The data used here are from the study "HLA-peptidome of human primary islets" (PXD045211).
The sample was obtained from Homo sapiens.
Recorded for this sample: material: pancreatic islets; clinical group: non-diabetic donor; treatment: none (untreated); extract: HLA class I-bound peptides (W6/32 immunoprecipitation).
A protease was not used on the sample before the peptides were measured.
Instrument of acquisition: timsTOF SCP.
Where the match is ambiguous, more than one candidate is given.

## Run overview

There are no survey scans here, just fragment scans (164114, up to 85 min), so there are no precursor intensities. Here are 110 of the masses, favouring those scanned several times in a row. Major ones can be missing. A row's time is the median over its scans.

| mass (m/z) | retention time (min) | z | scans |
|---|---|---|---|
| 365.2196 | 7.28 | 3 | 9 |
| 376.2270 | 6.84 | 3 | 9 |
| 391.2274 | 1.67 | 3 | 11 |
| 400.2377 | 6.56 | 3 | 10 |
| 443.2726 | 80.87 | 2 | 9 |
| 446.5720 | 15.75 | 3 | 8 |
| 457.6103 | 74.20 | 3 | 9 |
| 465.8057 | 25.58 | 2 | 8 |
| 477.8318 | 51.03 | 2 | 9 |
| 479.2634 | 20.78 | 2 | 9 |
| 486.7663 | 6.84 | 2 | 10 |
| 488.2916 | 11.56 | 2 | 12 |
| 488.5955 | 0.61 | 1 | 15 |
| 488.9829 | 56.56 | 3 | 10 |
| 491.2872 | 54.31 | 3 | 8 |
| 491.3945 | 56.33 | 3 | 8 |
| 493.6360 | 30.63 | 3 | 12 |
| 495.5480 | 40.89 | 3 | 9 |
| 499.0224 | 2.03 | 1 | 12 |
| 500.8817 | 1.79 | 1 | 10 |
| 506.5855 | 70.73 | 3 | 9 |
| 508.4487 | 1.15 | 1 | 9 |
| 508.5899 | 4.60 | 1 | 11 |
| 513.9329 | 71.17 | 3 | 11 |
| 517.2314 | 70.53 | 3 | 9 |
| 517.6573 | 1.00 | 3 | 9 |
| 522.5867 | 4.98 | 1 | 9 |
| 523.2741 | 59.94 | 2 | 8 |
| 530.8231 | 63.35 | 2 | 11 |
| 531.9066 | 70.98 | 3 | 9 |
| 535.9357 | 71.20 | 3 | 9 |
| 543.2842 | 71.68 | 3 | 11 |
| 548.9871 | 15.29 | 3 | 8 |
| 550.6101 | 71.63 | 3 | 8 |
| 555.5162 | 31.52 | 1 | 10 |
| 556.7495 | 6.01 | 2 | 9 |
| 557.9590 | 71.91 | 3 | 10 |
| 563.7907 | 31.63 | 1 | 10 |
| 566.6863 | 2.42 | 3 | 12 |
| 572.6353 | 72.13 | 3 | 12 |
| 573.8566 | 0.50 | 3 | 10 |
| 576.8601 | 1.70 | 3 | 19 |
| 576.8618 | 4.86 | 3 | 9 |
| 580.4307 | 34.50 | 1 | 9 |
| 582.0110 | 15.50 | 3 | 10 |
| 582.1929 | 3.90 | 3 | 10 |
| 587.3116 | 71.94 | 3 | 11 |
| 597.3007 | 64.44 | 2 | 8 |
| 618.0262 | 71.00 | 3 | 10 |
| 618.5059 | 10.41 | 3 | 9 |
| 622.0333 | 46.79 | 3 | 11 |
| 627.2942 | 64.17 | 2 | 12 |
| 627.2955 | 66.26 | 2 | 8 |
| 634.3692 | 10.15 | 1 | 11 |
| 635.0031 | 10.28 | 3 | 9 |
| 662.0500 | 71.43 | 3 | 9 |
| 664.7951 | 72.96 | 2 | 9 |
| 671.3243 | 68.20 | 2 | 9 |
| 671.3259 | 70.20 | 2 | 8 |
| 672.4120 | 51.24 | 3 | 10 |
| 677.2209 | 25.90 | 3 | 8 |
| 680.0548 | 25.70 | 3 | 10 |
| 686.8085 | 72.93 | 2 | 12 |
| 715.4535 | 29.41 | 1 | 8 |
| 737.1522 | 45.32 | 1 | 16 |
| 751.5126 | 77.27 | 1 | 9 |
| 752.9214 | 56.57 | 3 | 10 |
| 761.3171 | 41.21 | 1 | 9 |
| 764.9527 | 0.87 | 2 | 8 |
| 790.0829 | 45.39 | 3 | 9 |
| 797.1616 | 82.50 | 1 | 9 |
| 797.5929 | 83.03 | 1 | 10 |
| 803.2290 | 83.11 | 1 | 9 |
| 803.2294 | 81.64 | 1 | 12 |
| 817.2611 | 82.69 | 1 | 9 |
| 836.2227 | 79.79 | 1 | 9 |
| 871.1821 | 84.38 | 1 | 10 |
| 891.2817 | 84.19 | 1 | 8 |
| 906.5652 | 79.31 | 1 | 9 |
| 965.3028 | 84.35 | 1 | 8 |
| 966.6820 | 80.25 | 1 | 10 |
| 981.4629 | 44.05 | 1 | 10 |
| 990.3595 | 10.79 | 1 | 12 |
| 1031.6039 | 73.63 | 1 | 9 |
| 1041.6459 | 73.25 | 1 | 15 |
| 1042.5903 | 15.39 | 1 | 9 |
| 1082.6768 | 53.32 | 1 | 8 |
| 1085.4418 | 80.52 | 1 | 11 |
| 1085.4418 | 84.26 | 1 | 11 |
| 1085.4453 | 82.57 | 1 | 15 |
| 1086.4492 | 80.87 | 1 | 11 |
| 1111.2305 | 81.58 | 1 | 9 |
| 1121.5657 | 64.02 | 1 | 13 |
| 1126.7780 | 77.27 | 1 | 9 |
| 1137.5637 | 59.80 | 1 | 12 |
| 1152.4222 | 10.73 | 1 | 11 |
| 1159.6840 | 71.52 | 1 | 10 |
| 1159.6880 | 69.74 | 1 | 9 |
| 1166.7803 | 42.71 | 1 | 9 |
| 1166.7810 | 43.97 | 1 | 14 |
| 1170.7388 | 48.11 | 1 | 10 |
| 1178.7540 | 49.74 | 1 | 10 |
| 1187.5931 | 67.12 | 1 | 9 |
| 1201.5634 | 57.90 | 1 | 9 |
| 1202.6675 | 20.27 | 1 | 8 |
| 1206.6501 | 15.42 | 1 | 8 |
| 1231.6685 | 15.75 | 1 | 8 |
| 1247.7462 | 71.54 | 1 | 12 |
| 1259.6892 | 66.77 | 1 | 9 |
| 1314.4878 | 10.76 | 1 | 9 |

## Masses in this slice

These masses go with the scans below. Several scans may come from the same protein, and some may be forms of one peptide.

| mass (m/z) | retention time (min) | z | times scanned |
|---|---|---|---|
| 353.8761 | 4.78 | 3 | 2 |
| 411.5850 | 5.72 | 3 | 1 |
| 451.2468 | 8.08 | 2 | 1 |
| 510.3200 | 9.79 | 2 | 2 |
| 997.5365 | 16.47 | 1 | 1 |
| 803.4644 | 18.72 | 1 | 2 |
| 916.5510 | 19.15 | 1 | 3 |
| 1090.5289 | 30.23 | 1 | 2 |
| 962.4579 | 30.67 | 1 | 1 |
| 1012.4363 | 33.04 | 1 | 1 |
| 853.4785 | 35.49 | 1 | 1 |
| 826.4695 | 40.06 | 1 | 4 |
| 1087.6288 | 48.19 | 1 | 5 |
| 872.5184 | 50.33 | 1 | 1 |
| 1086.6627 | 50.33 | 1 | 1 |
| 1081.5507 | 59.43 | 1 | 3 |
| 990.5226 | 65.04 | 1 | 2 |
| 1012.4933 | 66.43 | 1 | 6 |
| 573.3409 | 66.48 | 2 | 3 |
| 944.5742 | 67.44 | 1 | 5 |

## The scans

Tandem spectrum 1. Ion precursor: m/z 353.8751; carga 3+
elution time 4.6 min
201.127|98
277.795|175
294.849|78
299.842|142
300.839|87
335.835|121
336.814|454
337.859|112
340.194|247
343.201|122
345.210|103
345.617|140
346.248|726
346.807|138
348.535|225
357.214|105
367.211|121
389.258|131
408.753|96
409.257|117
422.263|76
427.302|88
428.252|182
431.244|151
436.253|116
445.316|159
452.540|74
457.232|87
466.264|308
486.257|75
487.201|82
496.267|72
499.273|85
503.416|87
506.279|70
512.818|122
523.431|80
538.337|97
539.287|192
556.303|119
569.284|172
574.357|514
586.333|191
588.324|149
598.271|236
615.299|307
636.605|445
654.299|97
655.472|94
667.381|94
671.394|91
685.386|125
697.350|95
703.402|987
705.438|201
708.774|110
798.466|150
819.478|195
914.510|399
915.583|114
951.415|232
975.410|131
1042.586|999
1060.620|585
Peak identities: 346.25 y3, 445.32 y4, 574.36 y5, 703.40 y6, 408.75 y7++, 466.26 y8++, 357.21 b3, 486.26 b4, 615.30 b5, 201.13 y2-NH3, 427.30 y4-H2O, 685.39 y6-H2O, 343.20 y6-H2O++, 798.47 y7-H2O, 340.19 b3-NH3, 598.27 b5-NH3, 697.35 b6-NH3, 428.25 int. EVKA, 487.20 int. DLEE
Leading candidate: KDLEEVKAK
Match confidence: good
Lower-ranked matches: KLDEEVKAK, speculative

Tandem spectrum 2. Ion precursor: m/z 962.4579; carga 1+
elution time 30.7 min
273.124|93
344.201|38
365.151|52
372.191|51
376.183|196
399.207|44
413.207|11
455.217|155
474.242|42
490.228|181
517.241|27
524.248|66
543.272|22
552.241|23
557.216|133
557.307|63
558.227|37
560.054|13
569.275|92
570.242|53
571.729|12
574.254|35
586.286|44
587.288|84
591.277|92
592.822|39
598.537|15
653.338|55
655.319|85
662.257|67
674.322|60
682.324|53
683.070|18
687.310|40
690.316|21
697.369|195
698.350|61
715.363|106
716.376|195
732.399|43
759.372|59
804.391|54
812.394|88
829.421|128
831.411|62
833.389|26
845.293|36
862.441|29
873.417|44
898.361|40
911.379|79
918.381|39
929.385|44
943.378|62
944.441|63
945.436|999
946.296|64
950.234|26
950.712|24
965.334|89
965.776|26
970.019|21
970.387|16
Peak identities: 376.18 y3, 490.23 y4, 591.28 y5, 804.39 y7, 273.12 b3, 372.19 b4, 587.29 b6, 715.36 b7, 829.42 b8, 574.25 y5-NH3, 873.42 y8-H2O, 455.22 b5-H2O, 569.28 b6-H2O, 570.24 b6-NH3, 697.37 b7-H2O, 698.35 b7-NH3, 812.39 b8-NH3, 344.20 a4, 944.44 p-H2O, 945.44 p-NH3
Leading candidate: ASNVTNKND
Match confidence: firm

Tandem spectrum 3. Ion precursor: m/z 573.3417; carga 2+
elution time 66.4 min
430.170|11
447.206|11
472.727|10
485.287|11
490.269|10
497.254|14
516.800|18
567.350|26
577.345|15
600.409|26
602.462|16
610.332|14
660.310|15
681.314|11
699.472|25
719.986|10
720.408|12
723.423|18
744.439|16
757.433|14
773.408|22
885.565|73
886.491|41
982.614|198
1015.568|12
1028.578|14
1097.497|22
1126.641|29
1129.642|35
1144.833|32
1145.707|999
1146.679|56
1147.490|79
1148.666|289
Peak identities: 600.41 y5, 699.47 y6, 885.57 y7, 982.61 y8, 447.21 b3, 660.31 b5, 773.41 b6, 886.49 b7
Leading candidate: YPWVNILKI
Match confidence: firm

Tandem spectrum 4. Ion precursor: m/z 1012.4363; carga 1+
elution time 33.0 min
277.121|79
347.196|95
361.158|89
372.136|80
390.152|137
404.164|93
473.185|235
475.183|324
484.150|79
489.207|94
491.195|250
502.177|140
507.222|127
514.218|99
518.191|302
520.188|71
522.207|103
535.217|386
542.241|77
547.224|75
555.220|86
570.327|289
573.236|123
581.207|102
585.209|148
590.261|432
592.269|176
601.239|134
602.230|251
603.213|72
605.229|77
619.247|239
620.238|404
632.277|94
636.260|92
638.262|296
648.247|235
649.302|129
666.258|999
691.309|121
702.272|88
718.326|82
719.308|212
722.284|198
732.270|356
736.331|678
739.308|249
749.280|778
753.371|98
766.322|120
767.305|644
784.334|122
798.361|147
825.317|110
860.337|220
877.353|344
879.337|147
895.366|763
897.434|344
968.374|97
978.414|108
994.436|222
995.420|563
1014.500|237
Peak identities: 347.20 y3, 649.30 y6, 736.33 y7, 277.12 b2, 535.22 b5, 666.26 b6, 767.31 b7, 895.37 b8, 632.28 y6-NH3, 718.33 y7-H2O, 719.31 y7-NH3, 518.19 b5-NH3, 648.25 b6-H2O, 877.35 b8-H2O, 507.22 a5, 638.26 a6, 739.31 a7, 994.44 p-H2O, 995.42 p-NH3, 361.16 int. MTQ, 390.15 int. SGNM, 404.16 int. GNMT
Leading candidate: FESGNMTQV
Match confidence: firm

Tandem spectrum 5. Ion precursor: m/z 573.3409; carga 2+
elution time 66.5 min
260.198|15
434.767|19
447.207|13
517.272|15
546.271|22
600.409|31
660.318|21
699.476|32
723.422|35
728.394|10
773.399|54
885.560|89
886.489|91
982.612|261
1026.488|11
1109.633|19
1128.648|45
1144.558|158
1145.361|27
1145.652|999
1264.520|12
The same precursor as scan 3 and at about the same time. The peaks in common include that scan's b3, b5, b6, b7, y5, y6, y7 and y8.
Peak identities: 260.20 y2, 600.41 y5, 699.48 y6, 885.56 y7, 982.61 y8, 447.21 b3, 546.27 b4, 660.32 b5, 773.40 b6, 886.49 b7, 434.77 y7-NH3++, 723.42 int. PWVNIL
Leading candidate: YPWVNILKI
Match confidence: firm

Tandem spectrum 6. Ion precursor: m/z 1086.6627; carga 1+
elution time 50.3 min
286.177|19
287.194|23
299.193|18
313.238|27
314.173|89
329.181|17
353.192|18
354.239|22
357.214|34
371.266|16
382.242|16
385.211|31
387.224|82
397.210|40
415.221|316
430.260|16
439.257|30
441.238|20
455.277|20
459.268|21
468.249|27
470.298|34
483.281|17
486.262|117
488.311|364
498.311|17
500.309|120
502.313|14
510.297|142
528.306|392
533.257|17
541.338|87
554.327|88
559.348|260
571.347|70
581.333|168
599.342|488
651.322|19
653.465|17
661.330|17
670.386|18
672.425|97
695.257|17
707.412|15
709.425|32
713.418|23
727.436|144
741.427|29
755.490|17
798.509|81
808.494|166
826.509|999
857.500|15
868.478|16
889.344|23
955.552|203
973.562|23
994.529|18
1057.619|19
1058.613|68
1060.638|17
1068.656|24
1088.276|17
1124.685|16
Peak identities: 488.31 y4, 559.35 y5, 286.18 b3, 415.22 b4, 528.31 b5, 599.34 b6, 727.44 b7, 826.51 b8, 955.55 b9, 470.30 y4-H2O, 541.34 y5-H2O, 510.30 b5-H2O, 581.33 b6-H2O, 709.43 b7-H2O, 808.49 b8-H2O, 387.22 a4, 500.31 a5, 571.35 a6, 798.51 a8, 314.17 int. LAE, 357.21 int. KVE, 385.21 int. AEIA
Leading candidate: TLAEIAKVEL
Match confidence: firm

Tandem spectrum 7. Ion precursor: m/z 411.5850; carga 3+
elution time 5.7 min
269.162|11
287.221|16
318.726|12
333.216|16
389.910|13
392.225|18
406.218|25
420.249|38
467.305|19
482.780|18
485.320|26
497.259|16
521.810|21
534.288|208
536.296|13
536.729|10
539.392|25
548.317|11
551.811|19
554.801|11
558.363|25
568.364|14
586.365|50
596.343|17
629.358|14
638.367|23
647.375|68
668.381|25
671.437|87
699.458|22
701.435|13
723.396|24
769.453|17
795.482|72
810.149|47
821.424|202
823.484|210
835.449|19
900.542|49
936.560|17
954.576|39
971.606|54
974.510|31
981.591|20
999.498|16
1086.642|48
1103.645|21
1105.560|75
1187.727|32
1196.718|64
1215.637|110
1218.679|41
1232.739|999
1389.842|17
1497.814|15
Peak identities: 333.22 y3, 420.25 y4, 534.29 y5, 647.38 y6, 835.45 y8, 485.32 b4, 586.37 b5, 699.46 b6, 900.54 b8, 1086.64 b10, 629.36 y6-H2O, 467.31 b4-H2O, 568.36 b5-H2O, 795.48 b7-H2O, 981.59 b9-H2O, 1232.74 p
Leading candidate: RIKSTLNSVSK
Match confidence: firm

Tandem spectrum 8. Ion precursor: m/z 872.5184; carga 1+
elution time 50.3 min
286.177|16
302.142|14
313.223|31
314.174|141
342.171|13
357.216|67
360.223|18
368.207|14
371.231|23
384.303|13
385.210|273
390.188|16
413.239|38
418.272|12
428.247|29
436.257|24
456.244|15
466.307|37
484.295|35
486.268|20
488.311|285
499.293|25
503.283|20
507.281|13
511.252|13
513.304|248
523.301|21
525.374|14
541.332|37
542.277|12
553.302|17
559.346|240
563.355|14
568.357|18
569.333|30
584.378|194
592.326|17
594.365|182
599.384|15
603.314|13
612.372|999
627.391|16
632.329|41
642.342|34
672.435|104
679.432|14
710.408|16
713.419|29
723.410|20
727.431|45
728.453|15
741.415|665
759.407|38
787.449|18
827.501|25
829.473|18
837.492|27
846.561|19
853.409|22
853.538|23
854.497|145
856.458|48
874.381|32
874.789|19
Against scan 6, this peptide measures about 214.14 Da lighter. The peaks in common include that scan's y4 and y5. Shifted by that mass: that scan's b7 to 513.30 (b5 here), b8 to 612.37 (b6 here), b9 to 741.42 (b7 here).
Peak identities: 360.22 y3, 488.31 y4, 559.35 y5, 672.44 y6, 314.17 b3, 385.21 b4, 513.30 b5, 612.37 b6, 741.42 b7, 541.33 y5-H2O, 594.37 b6-H2O, 723.41 b7-H2O, 286.18 a3, 357.22 a4, 584.38 a6, 713.42 a7, 854.50 p-H2O, 313.22 int. IAK, 428.25 int. AKVE
Leading candidate: AEIAKVEL
Match confidence: firm

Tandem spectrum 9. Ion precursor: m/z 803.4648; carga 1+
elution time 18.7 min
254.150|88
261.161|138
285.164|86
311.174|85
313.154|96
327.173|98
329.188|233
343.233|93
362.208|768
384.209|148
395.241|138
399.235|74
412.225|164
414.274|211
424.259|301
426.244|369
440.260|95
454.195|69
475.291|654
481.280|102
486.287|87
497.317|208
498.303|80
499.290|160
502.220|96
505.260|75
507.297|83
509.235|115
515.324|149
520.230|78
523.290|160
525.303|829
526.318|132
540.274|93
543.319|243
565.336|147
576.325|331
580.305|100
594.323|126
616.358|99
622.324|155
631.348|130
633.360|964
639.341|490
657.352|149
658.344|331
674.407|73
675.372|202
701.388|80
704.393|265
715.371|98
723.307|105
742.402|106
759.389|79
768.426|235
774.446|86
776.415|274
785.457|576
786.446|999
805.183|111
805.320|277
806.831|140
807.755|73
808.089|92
Peak identities: 261.16 y2, 362.21 y3, 475.29 y4, 576.33 y5, 633.36 y6, 704.39 y7, 329.19 b4, 543.32 b6, 657.35 b7, 616.36 y6-NH3, 311.17 b4-H2O, 424.26 b5-H2O, 525.30 b6-H2O, 639.34 b7-H2O, 515.32 a6, 785.46 p-H2O, 786.45 p-NH3
Leading candidate: VAGTLTNK
Match confidence: firm

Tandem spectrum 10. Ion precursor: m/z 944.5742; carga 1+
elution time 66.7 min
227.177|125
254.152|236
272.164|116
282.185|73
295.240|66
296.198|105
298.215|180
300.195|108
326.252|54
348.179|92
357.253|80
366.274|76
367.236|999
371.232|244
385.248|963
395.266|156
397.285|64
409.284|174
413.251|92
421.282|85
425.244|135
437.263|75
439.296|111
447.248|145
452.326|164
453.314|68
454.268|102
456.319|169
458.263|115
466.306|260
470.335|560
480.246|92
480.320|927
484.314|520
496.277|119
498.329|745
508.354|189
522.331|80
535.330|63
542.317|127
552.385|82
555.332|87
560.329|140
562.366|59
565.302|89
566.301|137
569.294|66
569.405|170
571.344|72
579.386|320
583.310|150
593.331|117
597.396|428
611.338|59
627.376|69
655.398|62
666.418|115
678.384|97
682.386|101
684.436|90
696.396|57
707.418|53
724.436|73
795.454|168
Peak identities: 348.18 y3, 447.25 y4, 560.33 y5, 227.18 b2, 298.22 b3, 385.25 b4, 498.33 b5, 597.40 b6, 684.44 b7, 542.32 y5-H2O, 367.24 b4-H2O, 480.32 b5-H2O, 579.39 b6-H2O, 666.42 b7-H2O, 357.25 a4, 470.34 a5, 569.41 a6, 254.15 int. LAS-H2O, 272.16 int. LAS, 282.19 int. SIV-H2O, 300.20 int. SIV, 371.23 int. ASIV
Leading candidate: LLASIVSEL
Match confidence: firm

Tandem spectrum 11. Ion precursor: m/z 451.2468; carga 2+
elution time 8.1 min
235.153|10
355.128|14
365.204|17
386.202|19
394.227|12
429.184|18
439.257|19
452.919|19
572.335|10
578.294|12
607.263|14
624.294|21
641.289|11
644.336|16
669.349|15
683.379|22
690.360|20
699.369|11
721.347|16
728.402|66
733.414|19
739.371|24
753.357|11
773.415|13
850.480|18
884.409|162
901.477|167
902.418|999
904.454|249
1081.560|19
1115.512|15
Peak identities: no ion series assigned
Leading candidate: no peptide assigned

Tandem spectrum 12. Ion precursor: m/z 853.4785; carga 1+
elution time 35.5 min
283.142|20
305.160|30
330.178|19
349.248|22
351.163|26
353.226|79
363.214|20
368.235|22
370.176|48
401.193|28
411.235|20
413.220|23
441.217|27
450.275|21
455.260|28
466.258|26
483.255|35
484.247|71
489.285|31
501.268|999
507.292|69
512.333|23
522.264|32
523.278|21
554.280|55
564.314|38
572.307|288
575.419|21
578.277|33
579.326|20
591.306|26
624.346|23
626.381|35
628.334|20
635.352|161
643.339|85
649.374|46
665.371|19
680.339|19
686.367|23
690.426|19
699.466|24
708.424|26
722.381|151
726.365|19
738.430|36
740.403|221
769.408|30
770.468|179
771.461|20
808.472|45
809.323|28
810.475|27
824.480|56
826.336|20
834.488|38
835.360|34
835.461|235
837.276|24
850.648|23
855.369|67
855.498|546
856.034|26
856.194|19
Peak identities: 501.27 y5, 572.31 y6, 643.34 y7, 740.40 y8, 353.23 b4, 450.28 b5, 507.29 b6, 635.35 b7, 722.38 b8, 483.26 y5-H2O, 484.25 y5-NH3, 554.28 y6-H2O, 489.29 b6-H2O, 835.46 p-H2O, 283.14 int. PGQ, 370.18 int. PGQS, 522.26 int. PAAPGQ
Leading candidate: LPAAPGQSI
Match confidence: firm

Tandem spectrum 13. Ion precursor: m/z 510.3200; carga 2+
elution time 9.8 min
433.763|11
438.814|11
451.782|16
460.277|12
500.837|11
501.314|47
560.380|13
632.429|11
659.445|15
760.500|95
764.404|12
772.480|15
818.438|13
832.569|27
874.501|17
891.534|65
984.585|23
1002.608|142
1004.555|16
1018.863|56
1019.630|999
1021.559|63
Peak identities: 560.38 y5, 659.45 y6, 760.50 y7, 891.53 y8, 772.48 b7, 874.50 y8-NH3, 501.31 p-H2O++, 1019.63 p
Leading candidate: KMTVALKTK
Match confidence: firm

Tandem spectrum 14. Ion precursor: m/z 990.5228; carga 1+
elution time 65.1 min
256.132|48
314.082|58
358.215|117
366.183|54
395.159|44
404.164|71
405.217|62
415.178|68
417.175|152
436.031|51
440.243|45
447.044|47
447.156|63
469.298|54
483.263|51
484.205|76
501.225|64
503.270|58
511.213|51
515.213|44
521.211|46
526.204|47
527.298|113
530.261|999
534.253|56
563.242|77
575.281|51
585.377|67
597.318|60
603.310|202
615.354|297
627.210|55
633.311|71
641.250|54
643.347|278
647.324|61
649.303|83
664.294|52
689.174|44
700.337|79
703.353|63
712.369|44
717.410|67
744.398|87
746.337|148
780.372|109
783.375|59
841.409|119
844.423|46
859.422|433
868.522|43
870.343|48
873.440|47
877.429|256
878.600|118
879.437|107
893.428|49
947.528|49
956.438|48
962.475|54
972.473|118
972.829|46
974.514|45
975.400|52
Peak identities: 633.31 y6, 780.37 y7, 877.43 y8, 358.22 b3, 530.26 b5, 643.35 b6, 744.40 b7, 859.42 b8, 841.41 b8-H2O, 615.35 a6, 417.18 int. PFGD
Leading candidate: IPFGDITDI
Match confidence: firm

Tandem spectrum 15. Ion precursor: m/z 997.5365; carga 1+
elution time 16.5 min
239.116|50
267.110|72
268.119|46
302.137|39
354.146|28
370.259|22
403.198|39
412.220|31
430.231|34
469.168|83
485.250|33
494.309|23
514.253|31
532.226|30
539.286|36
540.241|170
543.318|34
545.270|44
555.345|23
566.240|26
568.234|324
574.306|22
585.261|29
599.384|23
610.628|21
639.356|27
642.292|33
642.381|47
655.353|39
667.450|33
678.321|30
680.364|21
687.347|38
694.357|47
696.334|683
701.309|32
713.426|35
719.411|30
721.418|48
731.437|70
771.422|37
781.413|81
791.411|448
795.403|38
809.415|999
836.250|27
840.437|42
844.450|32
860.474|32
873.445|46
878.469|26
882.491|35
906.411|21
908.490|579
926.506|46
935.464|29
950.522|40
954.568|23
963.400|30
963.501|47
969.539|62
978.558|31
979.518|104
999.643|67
Peak identities: 731.44 y7, 860.47 y8, 267.11 b2, 354.15 b3, 469.17 b4, 568.23 b5, 696.33 b6, 809.42 b7, 908.49 b8, 713.43 y7-H2O, 678.32 b6-H2O, 791.41 b7-H2O, 239.12 a2, 540.24 a5, 781.41 a7, 979.52 p-H2O, 302.14 int. SDV, 430.23 int. SDVK
Leading candidate: HESDVKIVA
Match confidence: firm

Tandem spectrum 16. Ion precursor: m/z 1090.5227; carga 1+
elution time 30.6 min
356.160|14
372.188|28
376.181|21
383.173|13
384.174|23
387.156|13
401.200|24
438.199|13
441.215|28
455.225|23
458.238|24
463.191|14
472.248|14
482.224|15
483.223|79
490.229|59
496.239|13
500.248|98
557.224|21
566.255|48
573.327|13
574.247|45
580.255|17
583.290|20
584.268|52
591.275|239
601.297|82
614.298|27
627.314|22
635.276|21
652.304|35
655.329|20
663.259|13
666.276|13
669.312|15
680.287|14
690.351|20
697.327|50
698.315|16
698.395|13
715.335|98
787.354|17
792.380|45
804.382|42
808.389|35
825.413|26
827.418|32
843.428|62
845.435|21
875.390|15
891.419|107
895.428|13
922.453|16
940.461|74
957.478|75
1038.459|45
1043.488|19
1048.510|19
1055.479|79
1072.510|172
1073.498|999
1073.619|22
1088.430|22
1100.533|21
Relative to scan 2, this peptide measures about 128.06 Da heavier. Recurring here: that scan's y3, y4, y5 and y7. Moved by the same mass: scan 2's b4 to 500.25 (b5 here), b7 to 843.43 (b8 here), b8 to 957.48 (b9 here).
Peak identities: 376.18 y3, 490.23 y4, 591.28 y5, 690.35 y6, 804.38 y7, 891.42 y8, 500.25 b5, 601.30 b6, 715.34 b7, 843.43 b8, 957.48 b9, 574.25 y5-NH3, 787.35 y7-NH3, 483.22 b5-NH3, 583.29 b6-H2O, 584.27 b6-NH3, 697.33 b7-H2O, 698.32 b7-NH3, 825.41 b8-H2O, 940.46 b9-NH3, 472.25 a5, 1072.51 p-H2O, 1073.50 p-NH3, 372.19 int. ASNV, 458.24 int. TNKN
Leading candidate: QASNVTNKND
Match confidence: firm

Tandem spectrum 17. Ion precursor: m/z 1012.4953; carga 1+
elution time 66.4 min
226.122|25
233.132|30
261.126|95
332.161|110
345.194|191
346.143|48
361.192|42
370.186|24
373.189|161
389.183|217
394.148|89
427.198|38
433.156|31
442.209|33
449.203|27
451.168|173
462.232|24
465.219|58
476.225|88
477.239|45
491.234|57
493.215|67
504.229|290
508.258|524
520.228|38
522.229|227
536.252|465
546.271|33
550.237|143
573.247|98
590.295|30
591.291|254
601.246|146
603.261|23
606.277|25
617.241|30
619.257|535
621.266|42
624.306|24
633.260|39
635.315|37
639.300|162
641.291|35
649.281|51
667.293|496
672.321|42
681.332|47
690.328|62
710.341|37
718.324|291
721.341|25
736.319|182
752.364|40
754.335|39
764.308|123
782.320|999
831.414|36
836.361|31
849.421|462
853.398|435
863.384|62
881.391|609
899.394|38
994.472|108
Peak identities: 477.24 y4, 624.31 y5, 681.33 y6, 752.36 y7, 849.42 y8, 261.13 b2, 332.16 b3, 389.18 b4, 536.25 b5, 667.29 b6, 782.32 b7, 881.39 b8, 831.41 y8-H2O, 649.28 b6-H2O, 764.31 b7-H2O, 863.38 b8-H2O, 233.13 a2, 361.19 a4, 508.26 a5, 639.30 a6, 754.34 a7, 853.40 a8, 994.47 p-H2O, 226.12 int. PAG, 346.14 int. MDV, 373.19 int. PAGF, 394.15 int. FMD, 451.17 int. GFMD, 493.22 int. FMDV, 504.23 int. PAGFM, 619.26 int. PAGFMD
Leading candidate: YPAGFMDVI
Match confidence: firm

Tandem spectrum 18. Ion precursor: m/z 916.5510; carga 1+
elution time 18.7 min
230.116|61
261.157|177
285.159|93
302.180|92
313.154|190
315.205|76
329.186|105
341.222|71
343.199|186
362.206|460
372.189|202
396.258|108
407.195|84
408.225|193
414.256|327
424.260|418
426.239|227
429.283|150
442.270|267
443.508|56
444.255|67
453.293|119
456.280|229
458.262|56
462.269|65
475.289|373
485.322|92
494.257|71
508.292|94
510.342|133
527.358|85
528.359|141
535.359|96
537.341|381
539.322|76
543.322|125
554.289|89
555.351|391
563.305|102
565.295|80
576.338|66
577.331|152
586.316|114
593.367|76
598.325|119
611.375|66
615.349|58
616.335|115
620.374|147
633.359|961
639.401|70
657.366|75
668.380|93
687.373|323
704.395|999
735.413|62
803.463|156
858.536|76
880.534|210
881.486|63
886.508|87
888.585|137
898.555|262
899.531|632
Compared with scan 9, the neutral mass is about 113.09 Da heavier. Recurring here: scan 9's y2, y3, y4, y5, y6 and y7. Shifted by that mass: scan 9's b4 to 442.27 (b5 here).
Peak identities: 261.16 y2, 362.21 y3, 475.29 y4, 576.34 y5, 633.36 y6, 704.40 y7, 803.46 y8, 341.22 b4, 442.27 b5, 555.35 b6, 458.26 y4-NH3, 615.35 y6-H2O, 616.34 y6-NH3, 687.37 y7-NH3, 424.26 b5-H2O, 537.34 b6-H2O, 527.36 a6, 899.53 p-NH3, 230.12 int. AGT, 329.19 int. LTN, 343.20 int. AGTL
Leading candidate: IVAGTLTNK
Match confidence: firm

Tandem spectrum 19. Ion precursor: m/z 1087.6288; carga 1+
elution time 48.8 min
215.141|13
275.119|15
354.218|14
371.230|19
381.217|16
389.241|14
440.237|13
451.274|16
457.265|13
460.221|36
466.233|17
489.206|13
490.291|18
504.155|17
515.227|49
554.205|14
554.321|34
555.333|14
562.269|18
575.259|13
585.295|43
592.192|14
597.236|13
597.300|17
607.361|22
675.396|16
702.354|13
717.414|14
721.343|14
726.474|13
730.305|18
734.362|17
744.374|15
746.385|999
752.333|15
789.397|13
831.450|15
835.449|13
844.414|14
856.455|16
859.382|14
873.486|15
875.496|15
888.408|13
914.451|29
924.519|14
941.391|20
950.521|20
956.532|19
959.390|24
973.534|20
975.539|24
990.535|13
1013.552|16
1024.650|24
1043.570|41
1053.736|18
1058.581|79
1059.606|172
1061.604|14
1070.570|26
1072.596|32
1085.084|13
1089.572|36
Peak identities: 457.27 y4, 554.32 y5, 873.49 y7, 215.14 b2, 371.23 b3, 746.39 b6, 956.53 b8, 856.46 y7-NH3, 1070.57 p-NH3, 555.33 y5 isotope
Leading candidate: TIRYPDPLI
Match confidence: firm

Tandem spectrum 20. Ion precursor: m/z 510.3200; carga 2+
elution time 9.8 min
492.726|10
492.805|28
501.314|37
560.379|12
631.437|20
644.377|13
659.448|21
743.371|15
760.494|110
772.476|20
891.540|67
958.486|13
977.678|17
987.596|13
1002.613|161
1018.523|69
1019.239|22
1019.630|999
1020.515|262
The same precursor as scan 13 and at about the same time. The peaks in common include scan 13's b7, y5, y6, y7 and y8.
Peak identities: 560.38 y5, 659.45 y6, 760.49 y7, 891.54 y8, 644.38 b6, 772.48 b7, 501.31 p-H2O++, 1019.63 p
Leading candidate: KMTVALKTK
Match confidence: good

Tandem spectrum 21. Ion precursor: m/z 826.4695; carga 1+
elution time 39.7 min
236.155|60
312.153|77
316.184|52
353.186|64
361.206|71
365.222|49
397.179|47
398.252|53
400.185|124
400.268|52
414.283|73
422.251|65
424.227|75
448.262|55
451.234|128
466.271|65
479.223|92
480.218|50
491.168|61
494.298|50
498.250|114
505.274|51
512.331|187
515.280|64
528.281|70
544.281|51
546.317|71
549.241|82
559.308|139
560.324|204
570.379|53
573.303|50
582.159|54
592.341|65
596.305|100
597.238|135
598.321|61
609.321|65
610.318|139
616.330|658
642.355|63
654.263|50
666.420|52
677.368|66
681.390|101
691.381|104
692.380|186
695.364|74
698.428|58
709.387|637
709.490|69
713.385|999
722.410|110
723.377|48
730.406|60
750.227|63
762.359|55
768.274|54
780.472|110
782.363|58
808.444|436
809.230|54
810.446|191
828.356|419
Peak identities: 361.21 y4, 559.31 y6, 616.33 y7, 713.39 y8, 365.22 b4, 466.27 b5, 610.32 b7, 709.39 b8, 598.32 y7-H2O, 695.36 y8-H2O, 448.26 b5-H2O, 505.27 b6-H2O, 691.38 b8-H2O, 681.39 a8, 808.44 p-H2O, 353.19 int. PGPT
Leading candidate: LPGPTGSVV
Match confidence: firm

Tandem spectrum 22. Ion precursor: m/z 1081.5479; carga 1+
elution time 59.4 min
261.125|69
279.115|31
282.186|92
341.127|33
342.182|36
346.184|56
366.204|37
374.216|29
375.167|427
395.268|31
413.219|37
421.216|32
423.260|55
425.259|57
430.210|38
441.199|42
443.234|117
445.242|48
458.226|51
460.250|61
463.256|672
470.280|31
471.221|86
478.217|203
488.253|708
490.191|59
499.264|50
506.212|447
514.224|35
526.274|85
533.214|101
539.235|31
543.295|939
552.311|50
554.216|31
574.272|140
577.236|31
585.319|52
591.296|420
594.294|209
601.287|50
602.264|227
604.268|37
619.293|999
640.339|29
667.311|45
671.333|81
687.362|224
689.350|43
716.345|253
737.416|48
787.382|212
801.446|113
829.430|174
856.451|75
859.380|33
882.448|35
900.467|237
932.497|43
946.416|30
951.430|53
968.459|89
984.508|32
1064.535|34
Peak identities: 366.20 y3, 463.26 y4, 594.29 y5, 968.46 y8, 488.25 b4, 619.29 b5, 716.35 b6, 829.43 b7, 900.47 b8, 445.24 y4-H2O, 951.43 y8-NH3, 471.22 b4-NH3, 601.29 b5-H2O, 602.26 b5-NH3, 460.25 a4, 591.30 a5, 801.45 a7, 261.13 int. PY, 282.19 int. PLA, 342.18 int. MPL, 375.17 int. PYN, 413.22 int. MPLA, 506.21 int. PYNM
Leading candidate: LPYNMPLAY
Match confidence: firm

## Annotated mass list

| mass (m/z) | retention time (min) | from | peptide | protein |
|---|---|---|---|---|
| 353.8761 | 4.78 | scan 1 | KDLEEVKAK | APOA1 |
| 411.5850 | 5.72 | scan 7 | RIKSTLNSVSK | PNPLA8 |
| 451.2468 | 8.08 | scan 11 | not assigned | - |
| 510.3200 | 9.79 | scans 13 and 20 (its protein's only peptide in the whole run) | KMTVALKTK | TBC1D23 (rests on one peptide) |
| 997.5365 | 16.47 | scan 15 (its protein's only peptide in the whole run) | HESDVKIVA | WNK2 (rests on one peptide) |
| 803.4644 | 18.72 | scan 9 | VAGTLTNK | NDUFS7 |
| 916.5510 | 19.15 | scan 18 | IVAGTLTNK | NDUFS7 |
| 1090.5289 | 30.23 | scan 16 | QASNVTNKND | RALY |
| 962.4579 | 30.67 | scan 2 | ASNVTNKND | RALY |
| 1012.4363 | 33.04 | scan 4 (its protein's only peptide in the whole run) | FESGNMTQV | CNN2 (rests on one peptide) |
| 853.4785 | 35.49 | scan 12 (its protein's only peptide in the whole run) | LPAAPGQSI | METTL13 (rests on one peptide) |
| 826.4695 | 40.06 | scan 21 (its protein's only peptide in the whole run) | LPGPTGSVV | MAVS (rests on one peptide) |
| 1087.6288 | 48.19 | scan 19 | TIRYPDPLI | RPS4X (or a close relative) |
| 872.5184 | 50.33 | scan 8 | AEIAKVEL | NONO |
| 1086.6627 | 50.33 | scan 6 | TLAEIAKVEL | NONO |
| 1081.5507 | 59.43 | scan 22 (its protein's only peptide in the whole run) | LPYNMPLAY | TMC6 (rests on one peptide) |
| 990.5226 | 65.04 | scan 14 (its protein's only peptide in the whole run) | IPFGDITDI | PPIE (rests on one peptide) |
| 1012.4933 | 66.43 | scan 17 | YPAGFMDVI | RPS4X (or a close relative) |
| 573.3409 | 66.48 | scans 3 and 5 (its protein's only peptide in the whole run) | YPWVNILKI | PTPN3 (rests on one peptide) |
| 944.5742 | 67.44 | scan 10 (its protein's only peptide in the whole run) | LLASIVSEL | MYCBP2 (rests on one peptide) |

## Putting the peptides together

- Scans 2 and 16: 2 peptides of RNA-binding protein Raly (RALY, Q9UKM9). These scans cover residues 6-15 of its 306 residues.
- Scans 6 and 8: 2 peptides of Non-POU domain-containing octamer-binding protein (NONO, Q15233). These scans cover residues 120-129 of its 471 residues.
- Scans 9 and 18: 2 peptides of NADH dehydrogenase [ubiquinone] iron-sulfur protein 7, mitochondrial (NDUFS7, O75251). These scans cover residues 121-129 of its 213 residues.
- Scans 17 and 19: 2 peptides of Small ribosomal subunit protein eS4, X isoform (RPS4X, P62701). These scans cover residues 82-90 and 146-154 of its 263 residues. Each could also come from a close relative.